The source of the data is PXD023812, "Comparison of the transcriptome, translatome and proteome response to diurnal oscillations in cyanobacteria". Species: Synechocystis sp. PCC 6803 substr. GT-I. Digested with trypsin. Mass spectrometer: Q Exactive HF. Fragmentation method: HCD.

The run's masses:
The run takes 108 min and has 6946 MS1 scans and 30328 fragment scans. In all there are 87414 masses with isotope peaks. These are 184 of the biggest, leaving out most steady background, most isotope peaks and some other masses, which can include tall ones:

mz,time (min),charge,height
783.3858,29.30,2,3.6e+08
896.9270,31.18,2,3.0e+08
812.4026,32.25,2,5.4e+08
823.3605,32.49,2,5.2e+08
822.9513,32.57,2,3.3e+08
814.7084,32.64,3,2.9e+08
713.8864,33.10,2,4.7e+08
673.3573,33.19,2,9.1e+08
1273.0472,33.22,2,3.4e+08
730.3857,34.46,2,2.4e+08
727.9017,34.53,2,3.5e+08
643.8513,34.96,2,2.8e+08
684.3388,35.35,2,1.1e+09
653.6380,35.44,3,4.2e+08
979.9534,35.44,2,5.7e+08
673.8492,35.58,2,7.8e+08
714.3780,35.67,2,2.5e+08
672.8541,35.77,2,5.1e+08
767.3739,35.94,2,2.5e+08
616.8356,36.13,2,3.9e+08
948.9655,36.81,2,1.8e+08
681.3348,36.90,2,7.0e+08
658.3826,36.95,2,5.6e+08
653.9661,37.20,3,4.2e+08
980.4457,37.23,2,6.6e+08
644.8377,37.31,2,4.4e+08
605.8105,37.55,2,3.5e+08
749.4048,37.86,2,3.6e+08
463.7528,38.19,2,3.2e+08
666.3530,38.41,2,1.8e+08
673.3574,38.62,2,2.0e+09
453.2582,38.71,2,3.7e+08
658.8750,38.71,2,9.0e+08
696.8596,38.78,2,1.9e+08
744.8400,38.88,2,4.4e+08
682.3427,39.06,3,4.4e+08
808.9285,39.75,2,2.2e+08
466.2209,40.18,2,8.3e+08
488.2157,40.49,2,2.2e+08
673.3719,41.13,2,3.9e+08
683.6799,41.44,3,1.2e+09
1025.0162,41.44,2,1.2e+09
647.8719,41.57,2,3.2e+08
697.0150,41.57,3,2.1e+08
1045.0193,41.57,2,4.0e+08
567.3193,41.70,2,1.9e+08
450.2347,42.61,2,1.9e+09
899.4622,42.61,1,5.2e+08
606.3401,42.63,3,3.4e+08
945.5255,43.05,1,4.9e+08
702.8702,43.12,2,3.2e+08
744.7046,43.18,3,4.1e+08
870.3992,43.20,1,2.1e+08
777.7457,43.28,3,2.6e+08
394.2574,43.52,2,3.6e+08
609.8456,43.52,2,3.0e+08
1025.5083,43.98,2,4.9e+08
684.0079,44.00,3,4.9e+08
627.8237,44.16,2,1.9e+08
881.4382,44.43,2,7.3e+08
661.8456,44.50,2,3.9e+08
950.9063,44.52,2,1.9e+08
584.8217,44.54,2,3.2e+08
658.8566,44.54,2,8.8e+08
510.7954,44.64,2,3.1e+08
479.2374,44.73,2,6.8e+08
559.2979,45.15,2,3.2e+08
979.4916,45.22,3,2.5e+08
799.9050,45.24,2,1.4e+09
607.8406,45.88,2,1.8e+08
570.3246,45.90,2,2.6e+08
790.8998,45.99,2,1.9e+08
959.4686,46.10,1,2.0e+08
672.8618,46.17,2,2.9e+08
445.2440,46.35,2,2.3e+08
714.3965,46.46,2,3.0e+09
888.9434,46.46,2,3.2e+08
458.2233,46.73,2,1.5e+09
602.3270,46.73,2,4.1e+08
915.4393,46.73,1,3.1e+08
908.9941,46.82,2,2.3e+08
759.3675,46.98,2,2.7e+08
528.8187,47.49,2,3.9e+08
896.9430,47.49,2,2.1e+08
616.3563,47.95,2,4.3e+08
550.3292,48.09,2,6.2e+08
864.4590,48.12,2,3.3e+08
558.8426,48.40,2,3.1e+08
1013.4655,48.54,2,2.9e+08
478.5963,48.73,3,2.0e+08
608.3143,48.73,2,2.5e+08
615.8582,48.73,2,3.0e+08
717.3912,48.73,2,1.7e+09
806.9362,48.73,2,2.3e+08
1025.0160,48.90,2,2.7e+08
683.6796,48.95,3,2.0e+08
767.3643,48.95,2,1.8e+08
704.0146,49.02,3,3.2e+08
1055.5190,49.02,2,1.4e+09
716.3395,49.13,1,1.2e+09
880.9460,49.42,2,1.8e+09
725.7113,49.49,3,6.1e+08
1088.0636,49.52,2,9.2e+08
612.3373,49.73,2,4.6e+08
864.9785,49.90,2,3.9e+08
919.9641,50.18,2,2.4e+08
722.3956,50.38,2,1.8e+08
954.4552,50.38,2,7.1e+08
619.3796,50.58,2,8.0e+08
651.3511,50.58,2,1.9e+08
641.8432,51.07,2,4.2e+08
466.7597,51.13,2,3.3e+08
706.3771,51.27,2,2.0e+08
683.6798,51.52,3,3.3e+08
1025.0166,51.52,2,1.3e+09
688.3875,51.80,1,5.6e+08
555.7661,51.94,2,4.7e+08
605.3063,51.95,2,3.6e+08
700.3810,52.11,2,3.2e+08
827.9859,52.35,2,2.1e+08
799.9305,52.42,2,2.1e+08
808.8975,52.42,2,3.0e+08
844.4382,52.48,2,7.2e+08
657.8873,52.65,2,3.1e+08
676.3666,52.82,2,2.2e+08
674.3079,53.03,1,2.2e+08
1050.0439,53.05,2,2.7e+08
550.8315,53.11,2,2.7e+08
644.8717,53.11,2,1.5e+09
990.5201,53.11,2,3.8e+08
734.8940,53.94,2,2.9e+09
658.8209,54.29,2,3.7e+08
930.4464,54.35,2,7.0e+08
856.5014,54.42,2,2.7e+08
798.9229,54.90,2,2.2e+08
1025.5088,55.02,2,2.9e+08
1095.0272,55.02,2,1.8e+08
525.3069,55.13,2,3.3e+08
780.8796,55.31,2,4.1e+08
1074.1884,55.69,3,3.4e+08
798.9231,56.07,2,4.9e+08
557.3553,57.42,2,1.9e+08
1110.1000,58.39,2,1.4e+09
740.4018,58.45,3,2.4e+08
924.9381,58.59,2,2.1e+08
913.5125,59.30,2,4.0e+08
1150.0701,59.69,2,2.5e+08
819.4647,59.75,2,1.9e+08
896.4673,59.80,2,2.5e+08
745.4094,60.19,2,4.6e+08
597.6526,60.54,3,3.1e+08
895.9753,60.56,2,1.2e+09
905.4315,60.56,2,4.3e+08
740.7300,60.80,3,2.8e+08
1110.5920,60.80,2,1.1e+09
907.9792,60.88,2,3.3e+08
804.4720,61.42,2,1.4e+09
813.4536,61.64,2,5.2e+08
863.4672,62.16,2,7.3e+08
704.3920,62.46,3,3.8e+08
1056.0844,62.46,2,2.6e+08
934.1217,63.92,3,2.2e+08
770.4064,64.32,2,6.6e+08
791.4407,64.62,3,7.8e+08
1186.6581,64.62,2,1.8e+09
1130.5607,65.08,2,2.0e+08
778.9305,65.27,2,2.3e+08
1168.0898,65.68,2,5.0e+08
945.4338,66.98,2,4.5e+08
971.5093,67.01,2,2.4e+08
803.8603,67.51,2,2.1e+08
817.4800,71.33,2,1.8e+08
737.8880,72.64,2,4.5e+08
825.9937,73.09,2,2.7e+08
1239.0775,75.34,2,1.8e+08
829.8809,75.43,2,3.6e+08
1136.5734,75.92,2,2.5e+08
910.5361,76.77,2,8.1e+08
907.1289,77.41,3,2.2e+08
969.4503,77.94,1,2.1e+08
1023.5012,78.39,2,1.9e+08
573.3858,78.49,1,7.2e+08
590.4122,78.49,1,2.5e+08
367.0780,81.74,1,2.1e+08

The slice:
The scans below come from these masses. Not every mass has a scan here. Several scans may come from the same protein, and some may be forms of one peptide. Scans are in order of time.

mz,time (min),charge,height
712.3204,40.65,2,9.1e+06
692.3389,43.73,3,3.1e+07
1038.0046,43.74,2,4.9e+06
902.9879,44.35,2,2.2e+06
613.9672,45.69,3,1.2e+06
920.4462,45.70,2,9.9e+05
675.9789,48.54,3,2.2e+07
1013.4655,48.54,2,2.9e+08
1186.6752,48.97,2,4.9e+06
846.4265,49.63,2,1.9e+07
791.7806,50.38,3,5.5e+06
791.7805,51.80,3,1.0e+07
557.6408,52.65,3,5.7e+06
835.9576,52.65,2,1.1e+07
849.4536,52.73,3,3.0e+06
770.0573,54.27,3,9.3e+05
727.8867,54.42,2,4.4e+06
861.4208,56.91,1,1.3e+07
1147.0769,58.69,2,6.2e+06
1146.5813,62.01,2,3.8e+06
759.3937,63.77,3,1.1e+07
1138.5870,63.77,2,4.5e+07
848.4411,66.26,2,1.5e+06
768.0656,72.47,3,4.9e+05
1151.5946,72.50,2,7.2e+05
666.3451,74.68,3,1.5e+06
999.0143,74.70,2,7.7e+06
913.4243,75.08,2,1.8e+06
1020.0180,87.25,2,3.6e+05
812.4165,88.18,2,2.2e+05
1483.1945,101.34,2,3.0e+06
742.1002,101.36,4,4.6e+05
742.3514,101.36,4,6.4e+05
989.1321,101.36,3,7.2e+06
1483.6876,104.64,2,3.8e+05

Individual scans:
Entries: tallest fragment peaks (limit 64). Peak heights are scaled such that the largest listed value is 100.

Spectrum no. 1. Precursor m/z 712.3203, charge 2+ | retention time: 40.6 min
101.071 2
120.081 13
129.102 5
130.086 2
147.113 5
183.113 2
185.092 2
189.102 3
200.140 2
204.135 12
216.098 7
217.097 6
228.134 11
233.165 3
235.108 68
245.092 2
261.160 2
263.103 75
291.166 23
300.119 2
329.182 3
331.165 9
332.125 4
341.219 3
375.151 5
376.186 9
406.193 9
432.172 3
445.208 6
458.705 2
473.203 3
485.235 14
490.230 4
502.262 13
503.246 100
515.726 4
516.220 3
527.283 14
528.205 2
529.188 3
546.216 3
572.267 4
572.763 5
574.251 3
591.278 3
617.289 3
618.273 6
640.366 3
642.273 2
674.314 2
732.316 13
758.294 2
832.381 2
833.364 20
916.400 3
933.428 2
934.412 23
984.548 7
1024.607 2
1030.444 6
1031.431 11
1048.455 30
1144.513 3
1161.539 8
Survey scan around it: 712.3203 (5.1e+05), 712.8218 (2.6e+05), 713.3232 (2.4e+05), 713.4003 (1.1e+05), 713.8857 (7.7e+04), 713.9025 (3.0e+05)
Call: N[Deamidated]FLNTTNDPN[Deamidated]SGK - high, 95%
Source protein: Photosystem I reaction center subunit III (psaF, P29256)
Ions assigned:
503.25 y5
263.10 b2
235.11 a2
1048.46 y10
291.17 y3
934.41 y9
833.36 y8
485.24 y5-18
732.32 y7
120.08 imm(F)
204.14 y2
1031.43 y10-17
228.13 internal LN
406.19 y4
376.19 b3
1161.54 y11
216.10 internal NT
1030.44 y10-18
618.27 y6
572.76 y11-17^2+
129.10 y1-18
147.11 y1
572.27 y11-18^2+
515.73 y10-18^2+
490.23 b4
329.18 internal LNT
233.17 internal FL-28
516.22 y10-17^2+
574.25 b5-17
1144.51 y11-17
916.40 y9-18
473.20 b4-17
432.17 internal TTND
591.28 b5
130.09 y1-17
200.14 internal LN-28
300.12 internal PN[Deamidated]S
261.16 internal FL
674.31 b6-18
458.71 y9-18^2+
245.09 b2-18

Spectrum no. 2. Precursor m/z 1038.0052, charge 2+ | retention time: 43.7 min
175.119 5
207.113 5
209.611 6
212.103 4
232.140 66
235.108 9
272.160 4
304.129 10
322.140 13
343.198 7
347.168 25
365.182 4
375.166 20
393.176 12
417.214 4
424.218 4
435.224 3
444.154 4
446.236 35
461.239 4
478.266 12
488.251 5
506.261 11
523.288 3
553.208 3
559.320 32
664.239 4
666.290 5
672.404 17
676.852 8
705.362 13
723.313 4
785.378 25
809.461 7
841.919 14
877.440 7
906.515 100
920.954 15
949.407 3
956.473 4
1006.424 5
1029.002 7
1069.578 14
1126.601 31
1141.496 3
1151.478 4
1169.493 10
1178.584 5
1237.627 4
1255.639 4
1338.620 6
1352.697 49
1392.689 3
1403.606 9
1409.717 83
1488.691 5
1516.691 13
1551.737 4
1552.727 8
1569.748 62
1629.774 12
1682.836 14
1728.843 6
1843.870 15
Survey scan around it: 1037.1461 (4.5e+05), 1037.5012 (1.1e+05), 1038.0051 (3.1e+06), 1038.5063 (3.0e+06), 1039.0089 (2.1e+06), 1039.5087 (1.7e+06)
Call: YASALC[Carbamidomethyl]GPEGYPHLIVDGR - very high, 99%
Source protein: Photosystem I reaction center subunit III (psaF, P29256)
Ions assigned:
906.52 y8
1409.72 y13
232.14 y2
1569.75 y14
1352.70 y12
446.24 y4
559.32 y5
1126.60 y10
347.17 y3
785.38 y14^2+
375.17 b4-18
672.40 y6
1843.87 b17
920.95 y17^2+
1682.84 y15
841.92 y15^2+
1069.58 y9
705.36 y13^2+
322.14 b3
1516.69 b14
478.27 a5
1629.77 b15
393.18 b4
506.26 b5
1169.49 b11
304.13 b3-18
235.11 b2
1403.61 b13
1552.73 y14-17
676.85 y12^2+
343.20 internal ASAL
1029.00 precursor-18^2+
877.44 y16^2+
809.46 y7
1728.84 b16
488.25 b5-18
1488.69 a14
666.29 b6
175.12 y1
207.11 a2
1006.42 b10
272.16 internal SAL
1255.64 y11
444.15 internal C[Carbamidomethyl]GPE
956.47 y18^2+
1151.48 b11-18
723.31 b7
1551.74 y14-18
365.18 a4
1237.63 y11-18
1141.50 a11
949.41 b9
1392.69 y13-17

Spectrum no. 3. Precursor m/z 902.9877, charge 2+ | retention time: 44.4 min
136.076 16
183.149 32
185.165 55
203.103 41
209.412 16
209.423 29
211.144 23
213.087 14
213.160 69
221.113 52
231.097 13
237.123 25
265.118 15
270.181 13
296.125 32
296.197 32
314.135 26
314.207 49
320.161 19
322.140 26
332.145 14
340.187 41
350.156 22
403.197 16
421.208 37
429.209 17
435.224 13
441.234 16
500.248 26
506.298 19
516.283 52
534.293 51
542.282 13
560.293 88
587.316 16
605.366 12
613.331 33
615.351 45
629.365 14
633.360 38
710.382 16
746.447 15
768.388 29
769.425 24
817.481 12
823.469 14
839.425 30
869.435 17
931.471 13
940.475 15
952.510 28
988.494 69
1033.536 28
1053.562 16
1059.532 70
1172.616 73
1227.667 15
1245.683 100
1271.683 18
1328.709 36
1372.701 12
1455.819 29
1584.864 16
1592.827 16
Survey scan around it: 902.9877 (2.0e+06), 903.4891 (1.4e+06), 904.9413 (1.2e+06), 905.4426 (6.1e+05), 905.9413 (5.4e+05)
Call: LVTYGVLAGNKEPIETT - very high, 99%
Source protein: Allophycocyanin subunit alpha-B (apcD, P72870)
Ions assigned:
1245.68 b12
560.29 y5
1172.62 y11
1059.53 y10
213.16 b2
988.49 y9
185.17 a2
221.11 y2
516.28 b5-18
534.29 b5
314.21 b3
615.35 b6-18
203.10 y2-18
340.19 internal EPI
633.36 b6
421.21 internal VTYG
1328.71 y13
296.20 b3-18
183.15 internal PI-28
1455.82 b14
322.14 internal TYG
237.12 internal TY-28
211.14 internal PI
350.16 y3
320.16 internal YGV
506.30 a5
1271.68 y12
429.21 internal GNKE
1584.86 b15
136.08 imm(Y)
441.23 internal PIET
1592.83 y15
1227.67 b12-18
746.45 b7
265.12 internal TY
332.15 y3-18
213.09 internal ET-18
931.47 y8
542.28 y5-18
270.18 internal GVL
231.10 internal ET
817.48 b8
605.37 a6

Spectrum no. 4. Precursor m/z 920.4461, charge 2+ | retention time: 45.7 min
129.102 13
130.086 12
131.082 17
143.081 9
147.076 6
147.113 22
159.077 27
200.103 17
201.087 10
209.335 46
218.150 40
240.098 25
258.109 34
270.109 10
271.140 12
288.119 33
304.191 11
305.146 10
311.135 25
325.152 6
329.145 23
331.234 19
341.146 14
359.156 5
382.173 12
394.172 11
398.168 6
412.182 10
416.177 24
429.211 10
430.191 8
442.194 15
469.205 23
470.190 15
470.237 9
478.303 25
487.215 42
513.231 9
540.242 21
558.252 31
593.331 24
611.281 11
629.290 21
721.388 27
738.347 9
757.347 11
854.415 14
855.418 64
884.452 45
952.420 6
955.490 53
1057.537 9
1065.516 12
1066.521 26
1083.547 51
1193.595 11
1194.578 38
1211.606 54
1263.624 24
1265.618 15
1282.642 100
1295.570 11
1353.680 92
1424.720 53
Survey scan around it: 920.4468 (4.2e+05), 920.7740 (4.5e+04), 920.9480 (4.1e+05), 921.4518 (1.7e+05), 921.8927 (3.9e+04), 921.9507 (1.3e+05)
Call: SAEQAAAQQAYQDFIAK - very high, 99%
Source protein: Ribonuclease 3 2 (rnc2, Q55637)
Ions assigned:
1282.64 y11
1353.68 y12
1211.61 y10
955.49 y8
1424.72 y13
1083.55 y9
884.45 y7
487.22 b5
218.15 y2
1194.58 y10-17
258.11 internal EQ
288.12 b3
558.25 b6
159.08 b2
721.39 y6
1066.52 y9-17
240.10 internal EQ-18
478.30 y4
311.14 internal AEQ-18
593.33 y5
416.18 b4
329.15 internal AEQ
469.21 b5-18
147.11 y1
629.29 b7
540.24 b6-18
331.23 y3
131.08 a2
200.10 internal QA
470.19 b5-17
1265.62 y11-17
129.10 y1-18
130.09 y1-17
271.14 internal QAA
611.28 b7-18
757.35 b8
1193.60 y10-18
201.09 internal AE
270.11 b3-18
143.08 internal AA
398.17 b4-18

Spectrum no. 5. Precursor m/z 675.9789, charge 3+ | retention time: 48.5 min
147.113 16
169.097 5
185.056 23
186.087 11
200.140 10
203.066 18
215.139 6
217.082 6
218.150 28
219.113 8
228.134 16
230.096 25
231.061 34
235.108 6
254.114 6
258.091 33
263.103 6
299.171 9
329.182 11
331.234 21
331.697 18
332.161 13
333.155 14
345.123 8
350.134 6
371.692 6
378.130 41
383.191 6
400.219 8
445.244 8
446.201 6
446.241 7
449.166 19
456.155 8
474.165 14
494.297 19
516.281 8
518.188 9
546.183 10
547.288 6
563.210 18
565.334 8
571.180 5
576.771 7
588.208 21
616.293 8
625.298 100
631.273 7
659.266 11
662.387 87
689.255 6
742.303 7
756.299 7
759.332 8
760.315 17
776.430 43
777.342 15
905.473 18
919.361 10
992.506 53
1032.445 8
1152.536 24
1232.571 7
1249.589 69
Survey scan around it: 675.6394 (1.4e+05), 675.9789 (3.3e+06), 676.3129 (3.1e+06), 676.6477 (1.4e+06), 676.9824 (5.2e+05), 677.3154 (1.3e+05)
Call: DDFANLTPC[Carbamidomethyl]SENPAYLAK - very high, 99%
Source protein: Photosystem I reaction center subunit III (psaF, P29256)
Ions assigned:
625.30 y11^2+
662.39 y6
1249.59 y11
992.51 y9
776.43 y7
378.13 b3
231.06 b2
258.09 internal PC[Carbamidomethyl]
218.15 y2
230.10 internal PC[Carbamidomethyl]-28
1152.54 y10
331.23 y3
588.21 internal PC[Carbamidomethyl]SEN
494.30 y4
449.17 b4
203.07 a2
905.47 y8
331.70 y6^2+
563.21 b5
760.32 b7-17
147.11 y1
228.13 internal NL
777.34 b7
474.17 internal PC[Carbamidomethyl]SE
333.16 internal FAN
332.16 internal PAY
329.18 internal NLT
659.27 b6-17
186.09 internal AN
546.18 b5-17
200.14 y2-18
299.17 internal ANL
565.33 y5
759.33 b7-18
445.24 internal PAYL
345.12 internal PC[Carbamidomethyl]S
219.11 internal FA
616.29 y11-18^2+
516.28 internal PAYLA
400.22 internal ANLT
1232.57 y11-17
446.24 internal FANL
576.77 y10^2+
263.10 internal DF
215.14 internal LT
446.20 internal NPAY
350.13 a3
235.11 internal AY
217.08 internal SE
169.10 internal PA

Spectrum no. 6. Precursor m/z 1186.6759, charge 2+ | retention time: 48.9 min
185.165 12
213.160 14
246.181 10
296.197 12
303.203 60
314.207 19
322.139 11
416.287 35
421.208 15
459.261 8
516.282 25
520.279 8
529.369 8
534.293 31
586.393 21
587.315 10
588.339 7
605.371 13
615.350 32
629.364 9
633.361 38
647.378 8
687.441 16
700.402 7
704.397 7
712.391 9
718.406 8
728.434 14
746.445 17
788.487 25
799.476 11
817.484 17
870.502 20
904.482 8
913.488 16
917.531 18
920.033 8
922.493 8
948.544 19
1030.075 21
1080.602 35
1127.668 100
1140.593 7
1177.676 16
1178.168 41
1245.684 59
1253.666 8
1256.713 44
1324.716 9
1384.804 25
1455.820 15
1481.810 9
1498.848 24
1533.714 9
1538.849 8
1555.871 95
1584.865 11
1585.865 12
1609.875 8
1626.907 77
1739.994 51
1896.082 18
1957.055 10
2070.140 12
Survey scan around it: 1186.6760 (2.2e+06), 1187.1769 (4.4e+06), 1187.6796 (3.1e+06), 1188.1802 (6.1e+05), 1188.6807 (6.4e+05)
Against scan 3, the neutral mass is about 567.38 Da heavier. Shared peaks include scan 3's b3, b5, b6, b7, b8, b12, b14 and b15. Moved by the same mass: that scan's y2 to 788.49 (y8 here), y3 to 917.53 (y9 here), y5 to 1127.67 (y11 here), y8 to 1498.85 (y14 here), y9 to 1555.87 (y15 here).
Call: LVTYGVLAGNKEPIETTGLIGVK - very high, 99%
Source protein: Allophycocyanin subunit alpha-B (apcD, P72870)
Ions assigned:
1127.67 y11
1555.87 y15
1626.91 y16
303.20 y3
1245.68 b12
1739.99 y17
1256.71 y12
1178.17 precursor-17^2+
633.36 b6
416.29 y4
1080.60 y21^2+
615.35 b6-18
534.29 b5
788.49 y8
1384.80 y13
516.28 b5-18
1498.85 y14
586.39 y6
1030.08 y20^2+
870.50 y17^2+
948.54 y19^2+
314.21 b3
917.53 y9
1896.08 y19
746.45 b7
817.48 b8
1177.68 precursor-18^2+
687.44 y7
913.49 b18-18^2+
1455.82 b14
421.21 internal VTYG
213.16 b2
728.43 b7-18
1585.87 b15 isotope
185.17 a2
2070.14 b20
296.20 b3-18
799.48 b8-18
1584.87 b15
322.14 internal TYG
1957.06 b19
246.18 y2
1324.72 b13-18
1481.81 y14-17
529.37 y5
1538.85 y15-17
922.49 b18^2+
1609.88 y16-17
459.26 b4-18
920.03 y18^2+

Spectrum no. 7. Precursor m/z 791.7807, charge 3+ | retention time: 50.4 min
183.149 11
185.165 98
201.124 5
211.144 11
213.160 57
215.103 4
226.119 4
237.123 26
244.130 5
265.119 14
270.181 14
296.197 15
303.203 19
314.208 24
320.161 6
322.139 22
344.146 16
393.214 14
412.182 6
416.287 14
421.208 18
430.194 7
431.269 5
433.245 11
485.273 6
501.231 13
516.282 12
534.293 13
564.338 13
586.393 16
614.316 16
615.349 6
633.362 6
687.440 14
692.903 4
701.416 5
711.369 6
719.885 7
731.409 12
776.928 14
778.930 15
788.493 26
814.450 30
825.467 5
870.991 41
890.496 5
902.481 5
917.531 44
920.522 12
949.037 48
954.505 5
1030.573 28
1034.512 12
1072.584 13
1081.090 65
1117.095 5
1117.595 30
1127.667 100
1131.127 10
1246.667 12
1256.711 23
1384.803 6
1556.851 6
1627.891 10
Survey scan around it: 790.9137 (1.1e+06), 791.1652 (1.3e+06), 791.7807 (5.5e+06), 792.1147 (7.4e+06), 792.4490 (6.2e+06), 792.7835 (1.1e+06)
Relative to scan 6, the neutral mass is about 0.98 Da heavier. The peaks in common include that scan's y4, y6, y7, y8, y9, y11, y12 and y13. Shifted by that mass, divided by the ion's charge: scan 6's b12 to 1246.67, y15 to 1556.85, y16 to 1627.89, y17^2+ to 870.99, y18^2+ to 920.52.
Call: LVTYGVLAGN[Deamidated]KEPIETTGLIGVK - high, 95%
Source protein: Allophycocyanin subunit alpha-B (apcD, P72870)
Ions assigned:
1127.67 y11
185.17 a2
1081.09 y21^2+
213.16 b2
949.04 y19^2+
917.53 y9
870.99 y17^2+
814.45 y16^2+
1030.57 y20^2+
237.12 internal TY-28
788.49 y8
314.21 b3
1256.71 y12
322.14 internal TYG
303.20 y3
421.21 internal VTYG
586.39 y6
778.93 y15^2+
296.20 b3-18
270.18 internal GVL
265.12 internal TY
416.29 y4
687.44 y7
564.34 y11^2+
1072.58 y21-17^2+
534.29 b5
1246.67 b12
516.28 b5-18
920.52 y18^2+
183.15 internal PI-28
433.25 internal YGVL
211.14 internal PI
1627.89 y16
430.19 internal GN[Deamidated]KE
1556.85 y15
320.16 internal YGV
633.36 b6
1384.80 y13
615.35 b6-18
201.12 internal VT
244.13 internal N[Deamidated]K
692.90 y13^2+

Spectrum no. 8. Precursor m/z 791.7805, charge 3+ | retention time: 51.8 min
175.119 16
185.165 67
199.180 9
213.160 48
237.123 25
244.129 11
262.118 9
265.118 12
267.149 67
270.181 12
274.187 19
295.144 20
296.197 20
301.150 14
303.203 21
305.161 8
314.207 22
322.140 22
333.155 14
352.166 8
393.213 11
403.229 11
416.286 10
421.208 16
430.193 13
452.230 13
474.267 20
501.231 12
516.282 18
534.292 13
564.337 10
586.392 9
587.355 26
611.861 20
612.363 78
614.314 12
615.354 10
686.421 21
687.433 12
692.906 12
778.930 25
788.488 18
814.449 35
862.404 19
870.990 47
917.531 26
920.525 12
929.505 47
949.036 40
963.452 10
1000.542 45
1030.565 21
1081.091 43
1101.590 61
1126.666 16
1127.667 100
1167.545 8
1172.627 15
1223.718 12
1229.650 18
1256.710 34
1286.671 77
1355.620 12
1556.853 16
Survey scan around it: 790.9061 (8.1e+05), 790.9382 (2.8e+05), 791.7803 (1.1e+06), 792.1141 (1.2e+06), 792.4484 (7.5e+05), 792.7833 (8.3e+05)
The same precursor as scan 7. The peaks in common include that scan's y15, y15^2+, y16^2+, y17^2+, y18^2+, y19^2+, y20^2+ and y21^2+.
Call: LVTYGVLAGN[Deamidated]KEPIETTGLIGVK - very high, 98%
Source protein: Allophycocyanin subunit alpha-B (apcD, P72870)
Ions assigned:
1127.67 y11
185.17 a2
213.16 b2
870.99 y17^2+
1081.09 y21^2+
949.04 y19^2+
814.45 y16^2+
1256.71 y12
917.53 y9
778.93 y15^2+
237.12 internal TY-28
314.21 b3
322.14 internal TYG
303.20 y3
1030.57 y20^2+
296.20 b3-18
788.49 y8
516.28 b5-18
1229.65 b12-17
1556.85 y15
421.21 internal VTYG
301.15 internal GN[Deamidated]K
534.29 b5
430.19 internal GN[Deamidated]KE
265.12 internal TY
692.91 y13^2+
687.43 y7
920.53 y18^2+
270.18 internal GVL
244.13 internal N[Deamidated]K
416.29 y4
564.34 y11^2+
615.35 b6-18
586.39 y6

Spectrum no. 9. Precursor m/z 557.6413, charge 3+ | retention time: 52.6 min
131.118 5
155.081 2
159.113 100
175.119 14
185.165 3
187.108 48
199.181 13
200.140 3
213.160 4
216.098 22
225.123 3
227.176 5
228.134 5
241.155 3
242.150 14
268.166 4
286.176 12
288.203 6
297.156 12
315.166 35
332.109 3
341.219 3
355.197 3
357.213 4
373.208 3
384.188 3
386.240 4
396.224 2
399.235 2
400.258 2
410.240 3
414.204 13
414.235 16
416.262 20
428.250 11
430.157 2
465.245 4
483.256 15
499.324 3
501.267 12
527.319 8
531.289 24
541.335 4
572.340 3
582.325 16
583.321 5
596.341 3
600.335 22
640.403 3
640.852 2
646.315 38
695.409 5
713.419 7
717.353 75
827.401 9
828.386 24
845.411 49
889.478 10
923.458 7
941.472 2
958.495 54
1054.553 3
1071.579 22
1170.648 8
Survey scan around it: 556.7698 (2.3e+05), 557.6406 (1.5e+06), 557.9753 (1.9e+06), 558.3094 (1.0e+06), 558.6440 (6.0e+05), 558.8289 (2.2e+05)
Call: SVVSQVILQADDQLR - very high, 99%
Source protein: Allophycocyanin subunit alpha-B (apcD, P72870)
Ions assigned:
159.11 a2
717.35 y6
958.50 y8
845.41 y7
187.11 b2
646.32 y5
315.17 internal VSQ
531.29 y4
828.39 y7-17
600.34 b6
1071.58 y9
216.10 internal SQ
416.26 y3
414.24 internal VVSQ
582.33 b6-18
483.26 b5-18
175.12 y1
242.15 internal LQ
414.20 y7-18^2+
199.18 internal IL-28
501.27 b5
286.18 b3
297.16 internal VSQ-18
428.25 internal SQVI
827.40 y7-18
1170.65 y10
713.42 b7
288.20 y2
227.18 internal IL
695.41 b7-18
228.13 internal QV
213.16 internal VI
268.17 b3-18
200.14 internal QV-28
185.17 internal VI-28
572.34 a6
355.20 b4-18
1054.55 y9-17
373.21 b4
341.22 internal QVI
430.16 internal QADD
640.85 y11-18^2+
399.24 y3-17
941.47 y8-17

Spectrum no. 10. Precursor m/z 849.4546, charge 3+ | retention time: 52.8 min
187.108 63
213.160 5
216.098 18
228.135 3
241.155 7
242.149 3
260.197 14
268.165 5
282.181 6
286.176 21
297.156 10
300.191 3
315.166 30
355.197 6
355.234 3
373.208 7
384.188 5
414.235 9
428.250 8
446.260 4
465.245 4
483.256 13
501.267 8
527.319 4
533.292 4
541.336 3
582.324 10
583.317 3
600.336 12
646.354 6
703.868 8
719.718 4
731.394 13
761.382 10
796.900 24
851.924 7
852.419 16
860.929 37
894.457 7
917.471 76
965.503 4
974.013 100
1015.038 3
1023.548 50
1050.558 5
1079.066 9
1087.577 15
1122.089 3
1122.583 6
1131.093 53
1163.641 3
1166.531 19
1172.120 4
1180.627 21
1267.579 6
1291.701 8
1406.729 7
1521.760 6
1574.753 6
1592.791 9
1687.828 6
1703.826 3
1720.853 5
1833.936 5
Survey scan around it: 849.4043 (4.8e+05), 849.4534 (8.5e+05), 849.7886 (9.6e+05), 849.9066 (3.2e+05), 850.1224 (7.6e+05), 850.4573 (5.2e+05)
Relative to scan 9, this peptide measures about 875.44 Da heavier. Recurring here: that scan's b2, b3, b4, b5 and b6. Shifted by that mass: scan 9's y1 to 1050.56 (y9 here), y2 to 1163.64 (y10 here), y3 to 1291.70 (y11 here), y4 to 1406.73 (y12 here), y5 to 1521.76 (y13 here).
Call: SVVSQVILQADDQLRYPTSGELK - very high, 99%
Source protein: Allophycocyanin subunit alpha-B (apcD, P72870)
Ions assigned:
974.01 y17^2+
917.47 y16^2+
187.11 b2
1131.09 y20^2+
1023.55 y18^2+
860.93 y15^2+
315.17 internal VSQ
796.90 y14^2+
286.18 b3
1180.63 y21^2+
216.10 internal SQ
852.42 y15-17^2+
1087.58 y19^2+
260.20 y2
731.39 y7
483.26 b5-18
600.34 b6
297.16 internal VSQ-18
582.32 y10^2+
761.38 y13^2+
1592.79 y14
1079.07 y19-17^2+
414.24 internal VVSQ
428.25 y4-18
1291.70 y11
703.87 y12^2+
501.27 b5
894.46 y8
1406.73 y12
373.21 b4
851.92 y15-18^2+
1122.58 y20-17^2+
355.20 b4-18
1521.76 y13
646.35 y11^2+
1050.56 y9
268.17 b3-18
1833.94 y16
1720.85 y15
213.16 internal VI
965.50 y17-17^2+
446.26 y4
1172.12 y21-17^2+
533.29 y5
1015.04 y18-17^2+
1122.09 y20-18^2+
355.23 internal ILQ
228.14 internal QV
242.15 internal LQ
1703.83 y15-17
1163.64 y10

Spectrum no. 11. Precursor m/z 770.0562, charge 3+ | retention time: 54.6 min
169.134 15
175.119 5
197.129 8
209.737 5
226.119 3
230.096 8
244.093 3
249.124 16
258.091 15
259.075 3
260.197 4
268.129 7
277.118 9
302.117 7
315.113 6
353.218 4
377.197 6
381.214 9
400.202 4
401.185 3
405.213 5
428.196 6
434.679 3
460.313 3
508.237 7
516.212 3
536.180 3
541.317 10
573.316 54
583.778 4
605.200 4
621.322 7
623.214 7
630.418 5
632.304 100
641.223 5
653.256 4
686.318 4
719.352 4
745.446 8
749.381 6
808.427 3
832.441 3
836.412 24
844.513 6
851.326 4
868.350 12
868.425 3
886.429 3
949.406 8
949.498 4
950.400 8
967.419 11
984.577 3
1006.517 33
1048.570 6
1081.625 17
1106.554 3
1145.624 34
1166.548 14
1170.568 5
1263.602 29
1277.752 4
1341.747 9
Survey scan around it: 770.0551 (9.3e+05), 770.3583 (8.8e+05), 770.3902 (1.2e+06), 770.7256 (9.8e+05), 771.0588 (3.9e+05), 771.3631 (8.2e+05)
Call: EM[Oxidation]YNSLNVPVPGM[Oxidation]VDAVTVLK - very high, 99%
Source protein: Allophycocyanin subunit alpha-B (apcD, P72870)
Ions assigned:
573.32 y11^2+
1145.62 y11
1081.63 y11-64
868.35 b7
967.42 b8
541.32 y11-64^2+
1341.75 y13
950.40 b8-17
949.41 b8-18
745.45 y7
302.12 internal PGM[Oxidation]
623.21 b5-18
844.51 y8
1048.57 y10
630.42 y6
641.22 b5
260.20 y2
1277.75 y13-64
851.33 b7-17
259.08 b2-18
460.31 y4
516.21 internal PGM[Oxidation]VD
984.58 y10-64
536.18 b4-18
401.19 internal VPGM[Oxidation]
Probably co-isolated: FEPC[Carbamidomethyl]GLSQLMAMR (2+), giving y1 175.12, b2 277.12, y3 377.20, y4 508.24, y5 621.32, y6 749.38, y7 836.41, y8 949.50, y9 1006.52, y10 1166.55, y11 1263.60

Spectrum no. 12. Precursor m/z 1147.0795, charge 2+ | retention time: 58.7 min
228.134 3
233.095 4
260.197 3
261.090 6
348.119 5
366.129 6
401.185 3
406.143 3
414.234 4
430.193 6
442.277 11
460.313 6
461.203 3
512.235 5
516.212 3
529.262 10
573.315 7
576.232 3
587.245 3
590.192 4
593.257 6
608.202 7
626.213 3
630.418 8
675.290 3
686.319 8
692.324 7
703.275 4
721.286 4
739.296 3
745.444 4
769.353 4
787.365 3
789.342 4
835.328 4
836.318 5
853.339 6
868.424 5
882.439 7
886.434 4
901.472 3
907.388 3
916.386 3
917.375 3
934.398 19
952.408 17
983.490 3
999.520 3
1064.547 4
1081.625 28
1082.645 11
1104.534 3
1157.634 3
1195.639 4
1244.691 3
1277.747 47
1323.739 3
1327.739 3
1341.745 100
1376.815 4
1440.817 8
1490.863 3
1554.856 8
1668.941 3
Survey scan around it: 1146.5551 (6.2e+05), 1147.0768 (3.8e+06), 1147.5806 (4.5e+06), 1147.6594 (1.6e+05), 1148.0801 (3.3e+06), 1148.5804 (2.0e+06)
Relative to scan 11, this peptide measures about 15.00 Da lighter. The peaks in common include that scan's y2, y4, y6, y7, y11^2+ and y13. Shifted by that mass: scan 11's b5 to 626.21, b7 to 853.34, b8 to 952.41.
Call: EMYN[Deamidated]SLNVPVPGM[Oxidation]VDAVTVLK - high, 95%
Source protein: Allophycocyanin subunit alpha-B (apcD, P72870)
Ions assigned:
1341.75 y13
1277.75 y13-64
1081.63 y11-64
934.40 b8-18
952.41 b8
1440.82 y14
1554.86 y15
630.42 y6
608.20 b5-18
573.32 y11^2+
430.19 internal N[Deamidated]SLN
853.34 b7
460.31 y4
261.09 b2
366.13 internal YN[Deamidated]S
836.32 b7-17
348.12 internal YN[Deamidated]S-18
721.29 b6-18
414.23 internal SLNV
835.33 b7-18
1376.82 y14-64
233.10 a2
745.44 y7
228.13 internal LN
260.20 y2
401.19 internal VPGM[Oxidation]
626.21 b5
1490.86 y15-64
406.14 b3-18
587.25 internal PGM[Oxidation]VDA
1323.74 y13-18
516.21 internal PGM[Oxidation]VD
739.30 b6
1244.69 y12

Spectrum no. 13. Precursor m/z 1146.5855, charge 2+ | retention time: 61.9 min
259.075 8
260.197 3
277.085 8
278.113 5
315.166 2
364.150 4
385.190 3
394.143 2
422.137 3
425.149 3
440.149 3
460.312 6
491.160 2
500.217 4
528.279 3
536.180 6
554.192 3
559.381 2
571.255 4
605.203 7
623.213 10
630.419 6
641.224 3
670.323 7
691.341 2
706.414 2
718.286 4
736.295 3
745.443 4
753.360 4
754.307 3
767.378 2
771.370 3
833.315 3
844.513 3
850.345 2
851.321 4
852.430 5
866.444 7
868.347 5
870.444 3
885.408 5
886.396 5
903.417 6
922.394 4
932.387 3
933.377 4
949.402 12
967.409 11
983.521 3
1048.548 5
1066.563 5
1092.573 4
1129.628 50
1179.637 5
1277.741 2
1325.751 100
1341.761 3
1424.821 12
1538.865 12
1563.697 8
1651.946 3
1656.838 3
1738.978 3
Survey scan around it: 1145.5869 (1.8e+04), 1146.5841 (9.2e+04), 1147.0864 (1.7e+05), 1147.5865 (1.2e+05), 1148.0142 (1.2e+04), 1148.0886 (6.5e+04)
Relative to scan 11, the neutral mass is about 15.99 Da lighter. Shared peaks include that scan's b5, b7, y2, y4, y6, y7 and y8. Shifted by that mass: that scan's y11 to 1129.63, y13 to 1325.75.
Call: EM[Oxidation]YNSLNVPVPGMVDAVTVLK - very high, 99%
Source protein: Allophycocyanin subunit alpha-B (apcD, P72870)
Ions assigned:
1325.75 y13
1129.63 y11
949.40 b8-18
1538.87 y15
1424.82 y14
623.21 b5-18
277.09 b2
259.08 b2-18
630.42 y6
460.31 y4
536.18 b4-18
903.42 b8-64
868.35 b7
278.11 internal YN
500.22 internal PGMVD
851.32 b7-17
745.44 y7
571.26 internal PGMVDA
736.30 b6-18
422.14 b3-18
1651.95 y16
440.15 b3
1738.98 y17
641.22 b5
425.15 internal M[Oxidation]YN
554.19 b4
754.31 b6
260.20 y2
844.51 y8
385.19 internal VPGM
850.35 b7-18
559.38 y5
315.17 internal NSL

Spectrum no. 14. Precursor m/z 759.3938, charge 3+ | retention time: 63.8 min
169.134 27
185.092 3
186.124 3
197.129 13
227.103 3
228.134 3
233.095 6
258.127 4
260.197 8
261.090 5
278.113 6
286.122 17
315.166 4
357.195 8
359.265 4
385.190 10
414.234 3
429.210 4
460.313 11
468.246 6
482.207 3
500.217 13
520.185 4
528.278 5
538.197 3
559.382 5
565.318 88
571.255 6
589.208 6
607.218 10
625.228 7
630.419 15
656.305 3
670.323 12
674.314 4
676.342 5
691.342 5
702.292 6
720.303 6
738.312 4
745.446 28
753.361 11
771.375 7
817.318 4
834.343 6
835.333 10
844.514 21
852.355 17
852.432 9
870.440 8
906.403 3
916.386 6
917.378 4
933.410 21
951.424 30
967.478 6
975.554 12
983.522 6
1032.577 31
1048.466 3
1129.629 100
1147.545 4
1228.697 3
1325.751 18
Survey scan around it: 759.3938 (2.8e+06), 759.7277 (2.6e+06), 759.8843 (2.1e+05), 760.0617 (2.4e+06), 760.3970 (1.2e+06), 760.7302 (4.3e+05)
Relative to scan 13, this peptide measures about 16.00 Da lighter. Shared peaks include scan 13's y2, y4, y5, y6, y7, y8, y11 and y13. Shifted by that mass: scan 13's b2 to 261.09, b4 to 538.20, b5 to 625.23, b6 to 738.31, b7 to 852.36.
Call: EMYNSLNVPVPGMVDAVTVLK - very high, 99%
Source protein: Allophycocyanin subunit alpha-B (apcD, P72870)
Ions assigned:
1129.63 y11
565.32 y11^2+
1032.58 y10
951.42 b8
745.45 y7
169.13 internal VP-28
933.41 b8-18
844.51 y8
1325.75 y13
286.12 internal PGM
852.36 b7
630.42 y6
500.22 internal PGMVD
197.13 internal VP
975.55 y9
460.31 y4
385.19 internal VPGM
835.33 b7-17
607.22 b5-18
260.20 y2
625.23 b5
278.11 internal YN
834.34 b7-18
233.10 a2
720.30 b6-18
571.26 internal PGMVDA
559.38 y5
261.09 b2
1147.55 b10
738.31 b6
520.19 b4-18
315.17 internal NSL
359.27 y3
429.21 internal NSLN
1228.70 y12
414.23 internal SLNV
538.20 b4
228.13 internal LN

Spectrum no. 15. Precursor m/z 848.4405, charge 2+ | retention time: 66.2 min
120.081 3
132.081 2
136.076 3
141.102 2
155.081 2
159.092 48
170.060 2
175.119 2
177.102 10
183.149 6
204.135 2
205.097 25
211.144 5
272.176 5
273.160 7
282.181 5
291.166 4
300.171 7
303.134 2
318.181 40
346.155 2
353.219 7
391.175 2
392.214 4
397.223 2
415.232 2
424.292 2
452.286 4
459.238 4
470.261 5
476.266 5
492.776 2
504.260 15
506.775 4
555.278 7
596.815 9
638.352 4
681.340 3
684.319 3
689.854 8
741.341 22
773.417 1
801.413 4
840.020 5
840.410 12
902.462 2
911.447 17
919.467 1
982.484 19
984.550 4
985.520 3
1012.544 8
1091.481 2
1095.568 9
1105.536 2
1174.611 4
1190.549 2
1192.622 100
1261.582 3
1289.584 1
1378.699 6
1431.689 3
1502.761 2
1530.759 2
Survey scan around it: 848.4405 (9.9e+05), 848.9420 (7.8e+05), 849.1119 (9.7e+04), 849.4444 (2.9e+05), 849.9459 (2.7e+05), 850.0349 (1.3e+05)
Call: GFLWPLAAVGEYTSGK - very high, 99%
Source protein: Photosystem I reaction center subunit III (psaF, P29256)
Ions assigned:
1192.62 y12
159.09 imm(W)
318.18 b3
205.10 b2
741.34 y7
982.48 y10
911.45 y9
504.26 b4
840.41 y8
177.10 a2
596.82 y12^2+
1095.57 y11
689.85 y13^2+
555.28 y5
300.17 b3-18
353.22 internal PLAA
1378.70 y13
183.15 internal PL-28
476.27 a4
282.18 internal PLA
211.14 internal PL
1174.61 y12-18
291.17 y3
392.21 y4
452.29 internal PLAAV
120.08 imm(F)
136.08 imm(Y)
684.32 y6
681.34 y13-17^2+
204.14 y2
397.22 internal LWP

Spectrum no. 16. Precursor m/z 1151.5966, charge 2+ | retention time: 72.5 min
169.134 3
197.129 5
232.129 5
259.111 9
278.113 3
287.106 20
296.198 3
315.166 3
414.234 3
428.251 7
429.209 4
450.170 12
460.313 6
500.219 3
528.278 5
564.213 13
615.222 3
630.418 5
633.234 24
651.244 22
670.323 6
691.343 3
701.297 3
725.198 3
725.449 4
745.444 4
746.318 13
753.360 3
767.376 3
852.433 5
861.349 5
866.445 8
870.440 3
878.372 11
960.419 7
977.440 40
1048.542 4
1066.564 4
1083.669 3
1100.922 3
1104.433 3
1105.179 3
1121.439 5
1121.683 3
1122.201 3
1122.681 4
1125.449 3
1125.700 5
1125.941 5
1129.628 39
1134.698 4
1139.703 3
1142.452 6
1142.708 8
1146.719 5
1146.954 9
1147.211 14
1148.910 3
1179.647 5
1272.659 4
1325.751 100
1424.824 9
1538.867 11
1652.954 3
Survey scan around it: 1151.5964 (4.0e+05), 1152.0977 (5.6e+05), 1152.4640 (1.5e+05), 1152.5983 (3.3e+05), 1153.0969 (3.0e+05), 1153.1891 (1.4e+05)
Against scan 14, the neutral mass is about 26.02 Da heavier. Recurring here: that scan's y4, y6, y7, y11 and y13. Shifted by that mass: scan 14's b2 to 287.11, b4 to 564.21, b5 to 651.24, b7 to 878.37, b8 to 977.44.
Call: [Delta:H(2)C(2)]-EMYNSLNVPVPGMVDAVTVLK - high, 90%
Source protein: Allophycocyanin subunit alpha-B (apcD, P72870)
Ions assigned:
1325.75 y13
977.44 b8
1129.63 y11
633.23 b5-18
651.24 b5
287.11 b2
564.21 b4
746.32 b6-18
450.17 b3
878.37 b7
1538.87 y15
259.11 a2
1424.82 y14
960.42 b8-17
460.31 y4
630.42 y6
197.13 internal VP
861.35 b7-17
429.21 internal NSLN
745.44 y7
169.13 internal VP-28
296.20 internal VPV
315.17 internal NSL
414.23 internal SLNV
500.22 internal PGMVD
278.11 internal YN

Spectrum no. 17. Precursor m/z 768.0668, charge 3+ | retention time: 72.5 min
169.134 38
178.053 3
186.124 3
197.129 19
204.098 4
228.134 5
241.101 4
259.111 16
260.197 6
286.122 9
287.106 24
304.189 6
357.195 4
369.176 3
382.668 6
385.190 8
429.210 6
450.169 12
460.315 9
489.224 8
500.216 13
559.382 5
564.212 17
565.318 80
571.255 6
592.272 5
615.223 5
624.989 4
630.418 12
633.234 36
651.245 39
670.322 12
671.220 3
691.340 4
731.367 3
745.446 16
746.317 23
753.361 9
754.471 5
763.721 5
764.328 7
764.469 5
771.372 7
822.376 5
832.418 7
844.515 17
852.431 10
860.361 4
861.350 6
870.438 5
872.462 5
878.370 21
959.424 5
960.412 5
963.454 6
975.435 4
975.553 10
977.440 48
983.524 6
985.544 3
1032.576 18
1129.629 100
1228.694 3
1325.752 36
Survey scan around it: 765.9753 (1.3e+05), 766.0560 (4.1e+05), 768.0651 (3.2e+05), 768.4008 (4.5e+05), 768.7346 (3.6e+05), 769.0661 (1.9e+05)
Same neutral mass as scan 16, in a different charge state and at about the same time. Recurring here: scan 16's b5, b7, b8, y4, y6, y7, y11 and y13.
Call: [Delta:H(2)C(2)]-EMYNSLNVPVPGMVDAVTVLK - high, 90%
Source protein: Allophycocyanin subunit alpha-B (apcD, P72870)
Ions assigned:
1129.63 y11
565.32 y11^2+
977.44 b8
651.25 b5
169.13 internal VP-28
633.23 b5-18
1325.75 y13
287.11 b2
746.32 b6-18
878.37 b7
197.13 internal VP
1032.58 y10
844.52 y8
564.21 b4
745.45 y7
259.11 a2
500.22 internal PGMVD
450.17 b3
630.42 y6
975.55 y9
286.12 internal PGM
460.32 y4
385.19 internal VPGM
764.33 b6
861.35 b7-17
571.26 internal PGMVDA
260.20 y2
429.21 internal NSLN
559.38 y5
960.41 b8-17
959.42 b8-18
228.13 internal LN
860.36 b7-18
1228.69 y12

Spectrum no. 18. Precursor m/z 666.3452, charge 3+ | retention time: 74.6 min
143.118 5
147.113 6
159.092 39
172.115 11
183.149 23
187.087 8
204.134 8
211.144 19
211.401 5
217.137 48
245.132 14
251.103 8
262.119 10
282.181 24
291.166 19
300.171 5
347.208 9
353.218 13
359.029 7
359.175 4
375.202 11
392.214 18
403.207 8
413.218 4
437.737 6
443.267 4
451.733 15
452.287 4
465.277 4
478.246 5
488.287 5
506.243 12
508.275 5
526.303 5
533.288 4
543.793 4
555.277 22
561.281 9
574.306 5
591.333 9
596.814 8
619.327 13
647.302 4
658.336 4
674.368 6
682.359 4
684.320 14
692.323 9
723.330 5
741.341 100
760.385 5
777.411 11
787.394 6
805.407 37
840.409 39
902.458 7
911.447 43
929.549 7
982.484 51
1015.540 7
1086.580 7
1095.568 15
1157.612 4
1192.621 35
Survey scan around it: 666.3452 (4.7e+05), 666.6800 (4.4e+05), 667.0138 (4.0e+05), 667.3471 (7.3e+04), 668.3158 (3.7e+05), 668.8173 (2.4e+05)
Relative to scan 15, the neutral mass is about 301.15 Da heavier. Recurring here: that scan's y6, y7, y8, y9, y10, y11, y12 and y12^2+. Shifted by that mass: scan 15's b2 to 506.24 (b5 here), b3 to 619.33 (b6 here), b4 to 805.41 (b7 here).
Call: MLGGFLWPLAAVGEYTSGK - very high, 99%
Source protein: Photosystem I reaction center subunit III (psaF, P29256)
Ions assigned:
741.34 y7
982.48 y10
217.14 a2
911.45 y9
840.41 y8
159.09 imm(W)
805.41 b7
1192.62 y12
282.18 internal PLA
183.15 internal PL-28
555.28 y5
291.17 y3
211.14 internal PL
392.21 y4
1095.57 y11
245.13 b2
684.32 y6
619.33 b6
353.22 internal PLAA
506.24 b5
375.20 internal LGGF
777.41 a7
262.12 internal GGF
591.33 a6
204.13 y2
596.81 y12^2+
902.46 b8
1086.58 b10
1015.54 b9
147.11 y1
787.39 b7-18
478.25 a5
300.17 internal LW
723.33 y7-18
452.29 internal PLAAV
1157.61 b11
359.18 b4

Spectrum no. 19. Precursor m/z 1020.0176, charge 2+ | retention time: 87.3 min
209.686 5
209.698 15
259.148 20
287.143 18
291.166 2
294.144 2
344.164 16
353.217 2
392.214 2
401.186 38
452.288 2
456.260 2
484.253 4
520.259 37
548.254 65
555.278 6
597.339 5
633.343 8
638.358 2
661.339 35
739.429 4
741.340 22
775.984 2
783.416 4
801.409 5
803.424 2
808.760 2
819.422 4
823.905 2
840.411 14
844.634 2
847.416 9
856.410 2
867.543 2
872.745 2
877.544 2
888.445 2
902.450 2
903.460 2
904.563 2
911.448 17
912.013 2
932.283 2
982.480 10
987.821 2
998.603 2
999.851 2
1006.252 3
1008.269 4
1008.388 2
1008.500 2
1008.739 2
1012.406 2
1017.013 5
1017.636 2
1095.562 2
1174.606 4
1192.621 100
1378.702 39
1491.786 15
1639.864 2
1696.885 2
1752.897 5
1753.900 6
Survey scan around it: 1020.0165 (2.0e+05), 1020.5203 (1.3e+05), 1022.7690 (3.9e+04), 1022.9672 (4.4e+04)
Compared with scan 18, the neutral mass is about 42.01 Da heavier. The peaks in common include scan 18's y4, y5, y7, y8, y9, y10, y11 and y12. Moved by the same mass: scan 18's b2 to 287.14, b4 to 401.19, b5 to 548.25, b6 to 661.34, b7 to 847.42.
Call: [Delta:H(2)C(2)]-M[Oxidation]LGGFLWPLAAVGEYTSGK - high, 90%
Source protein: Photosystem I reaction center subunit III (psaF, P29256)
Ions assigned:
1192.62 y12
548.25 b5
1378.70 y13
401.19 b4
520.26 a5
661.34 b6
741.34 y7
259.15 a2
287.14 b2
911.45 y9
344.16 b3
1491.79 y14
840.41 y8
982.48 y10
847.42 b7
633.34 a6
555.28 y5
1753.90 y17 isotope
1752.90 y17
597.34 b6-64
1174.61 y12-18
484.25 b5-64
783.42 b7-64
819.42 a7
392.21 y4
452.29 internal PLAAV
291.17 y3
353.22 internal PLAA
1095.56 y11

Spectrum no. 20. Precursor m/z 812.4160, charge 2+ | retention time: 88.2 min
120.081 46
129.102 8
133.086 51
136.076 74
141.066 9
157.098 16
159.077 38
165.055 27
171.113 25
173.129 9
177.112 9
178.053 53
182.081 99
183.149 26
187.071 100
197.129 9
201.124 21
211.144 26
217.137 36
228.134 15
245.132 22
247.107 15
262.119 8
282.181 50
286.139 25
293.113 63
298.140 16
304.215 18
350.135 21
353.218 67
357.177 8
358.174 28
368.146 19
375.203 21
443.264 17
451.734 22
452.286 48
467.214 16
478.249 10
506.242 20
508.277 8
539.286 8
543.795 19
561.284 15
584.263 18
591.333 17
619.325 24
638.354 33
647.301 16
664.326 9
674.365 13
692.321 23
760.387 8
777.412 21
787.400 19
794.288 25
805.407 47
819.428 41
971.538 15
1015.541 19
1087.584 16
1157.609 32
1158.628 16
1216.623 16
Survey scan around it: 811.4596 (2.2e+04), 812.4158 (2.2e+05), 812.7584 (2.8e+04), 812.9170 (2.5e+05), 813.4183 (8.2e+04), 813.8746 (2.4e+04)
Compared with scan 18, the neutral mass is about 373.20 Da lighter. Shared peaks include that scan's b2, b5, b6, b7, b9 and b11. Shifted by that mass: that scan's y5 to 182.08 (y1 here), y7 to 368.15 (y3 here), y8 to 467.21 (y4 here), y12 to 819.43 (y8 here).
Call: MLGGFLWPLAAVGEY - very high, 99%
Source protein: Photosystem I reaction center subunit III (psaF, P29256)
Ions assigned:
182.08 y1
136.08 imm(Y)
353.22 internal PLAA
293.11 y2-18
282.18 internal PLA
452.29 internal PLAAV
805.41 b7
120.08 imm(F)
819.43 y8
217.14 a2
1157.61 b11
286.14 internal VGE
619.33 b6
245.13 b2
375.20 internal LGGF
350.14 y3-18
777.41 a7
506.24 b5
368.15 y3
1015.54 b9
787.40 b7-18
591.33 a6
467.21 y4
228.13 internal LGG
478.25 a5
262.12 internal GGF
357.18 internal AVGE

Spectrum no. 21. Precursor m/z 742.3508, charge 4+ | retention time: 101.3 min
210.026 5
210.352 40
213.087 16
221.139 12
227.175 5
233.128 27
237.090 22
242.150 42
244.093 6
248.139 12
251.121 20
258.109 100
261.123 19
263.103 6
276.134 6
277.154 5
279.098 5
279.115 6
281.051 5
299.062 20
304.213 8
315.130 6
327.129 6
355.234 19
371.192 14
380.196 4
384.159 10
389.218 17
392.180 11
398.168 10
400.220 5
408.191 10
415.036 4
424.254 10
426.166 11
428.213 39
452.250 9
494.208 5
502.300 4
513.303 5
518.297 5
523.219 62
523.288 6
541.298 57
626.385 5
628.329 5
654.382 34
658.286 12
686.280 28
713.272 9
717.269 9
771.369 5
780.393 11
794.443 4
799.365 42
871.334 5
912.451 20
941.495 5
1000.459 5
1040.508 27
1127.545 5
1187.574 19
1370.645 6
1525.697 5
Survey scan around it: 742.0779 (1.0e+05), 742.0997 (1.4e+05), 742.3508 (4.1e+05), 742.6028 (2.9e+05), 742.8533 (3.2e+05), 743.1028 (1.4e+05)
Call: DAALGLLSAEDANETAPYFDYIIQFMS selected as M+1 - high, 90%
Source protein: Allophycocyanin subunit alpha-B (apcD, P72870)
Ions assigned:
258.11 b3
523.22 internal PYFD
541.30 b6
242.15 internal ALG
799.37 internal PYFDYI
428.21 b5
654.38 b7
686.28 internal PYFDY
237.09 y2
355.23 internal IIQ
389.22 internal IQF
371.19 b4
426.17 internal YFD
392.18 internal DYI
384.16 y3
408.19 internal PYF
315.13 internal ANE
1370.65 b14
523.29 b6-18
518.30 internal YIIQ
941.50 b10
1525.70 b16-17
400.22 a5
494.21 y4-18
626.39 a7
513.30 a6
502.30 internal IIQF
794.44 b9-18

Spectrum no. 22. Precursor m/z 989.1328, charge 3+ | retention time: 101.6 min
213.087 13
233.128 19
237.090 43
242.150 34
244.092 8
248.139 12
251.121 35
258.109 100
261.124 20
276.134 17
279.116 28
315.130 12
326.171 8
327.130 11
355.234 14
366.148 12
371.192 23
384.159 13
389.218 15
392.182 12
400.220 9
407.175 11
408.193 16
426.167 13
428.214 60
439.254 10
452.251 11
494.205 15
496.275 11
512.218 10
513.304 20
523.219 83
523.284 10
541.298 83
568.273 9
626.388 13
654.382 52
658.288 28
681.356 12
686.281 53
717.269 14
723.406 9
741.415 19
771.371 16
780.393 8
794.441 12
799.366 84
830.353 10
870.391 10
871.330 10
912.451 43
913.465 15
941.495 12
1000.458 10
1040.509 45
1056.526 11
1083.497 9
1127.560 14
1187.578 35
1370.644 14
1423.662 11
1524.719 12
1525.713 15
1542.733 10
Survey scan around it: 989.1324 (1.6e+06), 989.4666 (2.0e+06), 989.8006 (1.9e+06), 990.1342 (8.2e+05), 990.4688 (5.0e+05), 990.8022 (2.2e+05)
Call: DAALGLLSAEDANETAPYFDYIIQFMS - very high, 99%
Source protein: Allophycocyanin subunit alpha-B (apcD, P72870)
Ions assigned:
258.11 b3
799.37 internal PYFDYI
523.22 internal PYFD
541.30 b6
428.21 b5
686.28 internal PYFDY
654.38 b7
237.09 y2
242.15 internal ALG
371.19 b4
513.30 a6
741.42 b8
408.19 internal PYF
494.21 y4-18
389.22 internal IQF
1525.71 b16-17
1370.64 b14
355.23 internal IIQ
1127.56 b12
384.16 y3
426.17 internal YFD
626.39 a7
315.13 internal ANE
1524.72 b16-18
794.44 b9-18
392.18 internal DYI
366.15 y3-18
941.50 b10
407.18 internal QFM
1056.53 b11
1423.66 y11
523.28 b6-18
1542.73 b16
512.22 y4
400.22 a5
723.41 b8-18

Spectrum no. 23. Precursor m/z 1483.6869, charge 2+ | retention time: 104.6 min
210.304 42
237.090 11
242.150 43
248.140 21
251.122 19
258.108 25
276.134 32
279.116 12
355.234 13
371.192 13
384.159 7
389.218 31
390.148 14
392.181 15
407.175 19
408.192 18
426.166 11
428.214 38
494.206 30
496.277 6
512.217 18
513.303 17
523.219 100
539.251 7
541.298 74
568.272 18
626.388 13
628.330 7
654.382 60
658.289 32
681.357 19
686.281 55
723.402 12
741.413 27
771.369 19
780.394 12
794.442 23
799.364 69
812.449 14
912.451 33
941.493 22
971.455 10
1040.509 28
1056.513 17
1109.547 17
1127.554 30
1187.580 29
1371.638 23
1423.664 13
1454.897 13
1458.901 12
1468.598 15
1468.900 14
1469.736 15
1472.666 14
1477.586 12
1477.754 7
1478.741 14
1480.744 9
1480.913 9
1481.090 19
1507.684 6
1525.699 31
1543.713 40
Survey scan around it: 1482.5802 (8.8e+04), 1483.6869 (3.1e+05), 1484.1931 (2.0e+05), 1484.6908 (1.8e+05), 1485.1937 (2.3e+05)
Against scan 22, the neutral mass is about 0.98 Da heavier. Recurring here: that scan's b8, b10, b11, b12, y2, y3, y4 and y11. Moved by the same mass: scan 22's b14 to 1371.64, b16 to 1543.71.
Call: DAALGLLSAEDAN[Deamidated]ETAPYFDYIIQFMS - high, 95%
Source protein: Allophycocyanin subunit alpha-B (apcD, P72870)
Ions assigned:
523.22 internal PYFD
541.30 b6
799.36 internal PYFDYI
654.38 b7
686.28 internal PYFDY
242.15 internal ALG
1543.71 b16
428.21 b5
389.22 internal IQF
1525.70 b16-18
1127.55 b12
494.21 y4-18
741.41 b8
258.11 b3
794.44 b9-18
1371.64 b14
941.49 b10
407.18 internal QFM
512.22 y4
408.19 internal PYF
513.30 a6
1109.55 b12-18
1056.51 b11
392.18 internal DYI
1472.67 b15
812.45 b9
1423.66 y11
355.23 internal IIQ
626.39 a7
371.19 b4
723.40 b8-18
237.09 y2
426.17 internal YFD
384.16 y3
539.25 internal FDYI

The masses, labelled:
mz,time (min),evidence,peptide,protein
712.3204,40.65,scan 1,N[Deamidated]FLNTTNDPN[Deamidated]SGK,psaF
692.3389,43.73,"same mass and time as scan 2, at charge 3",YASALC[Carbamidomethyl]GPEGYPHLIVDGR,psaF
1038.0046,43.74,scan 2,YASALC[Carbamidomethyl]GPEGYPHLIVDGR,psaF
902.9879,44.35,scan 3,LVTYGVLAGNKEPIETT,apcD
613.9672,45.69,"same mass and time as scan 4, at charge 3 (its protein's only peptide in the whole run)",SAEQAAAQQAYQDFIAK,rnc2 (rests on one peptide)
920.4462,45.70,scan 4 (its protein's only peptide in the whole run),SAEQAAAQQAYQDFIAK,rnc2 (rests on one peptide)
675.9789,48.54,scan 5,DDFANLTPC[Carbamidomethyl]SENPAYLAK,psaF
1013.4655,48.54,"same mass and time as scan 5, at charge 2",DDFANLTPC[Carbamidomethyl]SENPAYLAK,psaF
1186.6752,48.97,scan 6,LVTYGVLAGNKEPIETTGLIGVK,apcD
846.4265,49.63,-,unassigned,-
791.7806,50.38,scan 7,LVTYGVLAGN[Deamidated]KEPIETTGLIGVK,apcD
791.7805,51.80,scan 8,LVTYGVLAGN[Deamidated]KEPIETTGLIGVK,apcD
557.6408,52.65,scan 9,SVVSQVILQADDQLR,apcD
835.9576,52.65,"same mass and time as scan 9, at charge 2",SVVSQVILQADDQLR,apcD
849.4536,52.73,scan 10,SVVSQVILQADDQLRYPTSGELK,apcD
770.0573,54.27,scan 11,EM[Oxidation]YNSLNVPVPGM[Oxidation]VDAVTVLK,apcD
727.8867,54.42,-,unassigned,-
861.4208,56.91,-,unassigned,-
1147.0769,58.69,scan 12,EMYN[Deamidated]SLNVPVPGM[Oxidation]VDAVTVLK,apcD
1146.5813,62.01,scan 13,EM[Oxidation]YNSLNVPVPGMVDAVTVLK,apcD
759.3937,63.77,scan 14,EMYNSLNVPVPGMVDAVTVLK,apcD
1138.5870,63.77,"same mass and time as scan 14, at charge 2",EMYNSLNVPVPGMVDAVTVLK,apcD
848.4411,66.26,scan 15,GFLWPLAAVGEYTSGK,psaF
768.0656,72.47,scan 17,[Delta:H(2)C(2)]-EMYNSLNVPVPGMVDAVTVLK,apcD
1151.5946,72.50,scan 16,[Delta:H(2)C(2)]-EMYNSLNVPVPGMVDAVTVLK,apcD
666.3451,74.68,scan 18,MLGGFLWPLAAVGEYTSGK,psaF
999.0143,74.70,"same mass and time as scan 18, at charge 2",MLGGFLWPLAAVGEYTSGK,psaF
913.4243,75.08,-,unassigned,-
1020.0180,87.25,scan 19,[Delta:H(2)C(2)]-M[Oxidation]LGGFLWPLAAVGEYTSGK,psaF
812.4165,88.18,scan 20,MLGGFLWPLAAVGEY,psaF
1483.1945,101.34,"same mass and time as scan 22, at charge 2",DAALGLLSAEDANETAPYFDYIIQFMS,apcD
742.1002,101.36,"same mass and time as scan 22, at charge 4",DAALGLLSAEDANETAPYFDYIIQFMS,apcD
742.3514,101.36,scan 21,DAALGLLSAEDANETAPYFDYIIQFMS selected as M+1,apcD
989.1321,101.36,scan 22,DAALGLLSAEDANETAPYFDYIIQFMS,apcD
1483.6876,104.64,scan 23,DAALGLLSAEDAN[Deamidated]ETAPYFDYIIQFMS,apcD

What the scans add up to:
- Scans 1, 2, 5, 15, 18, 19 and 20: 6 peptides of Photosystem I reaction center subunit III (psaF, P29256). These scans cover residues 24-41, 44-56, 62-80 and 134-152 of its 165 residues.
- Scans 3, 6, 7, 8, 9, 10, 11, 12, 13, 14, 16, 17, 21, 22 and 23: 6 peptides of Allophycocyanin subunit alpha-B (apcD, P72870). These scans cover residues 2-24 and 91-161 of its 161 residues.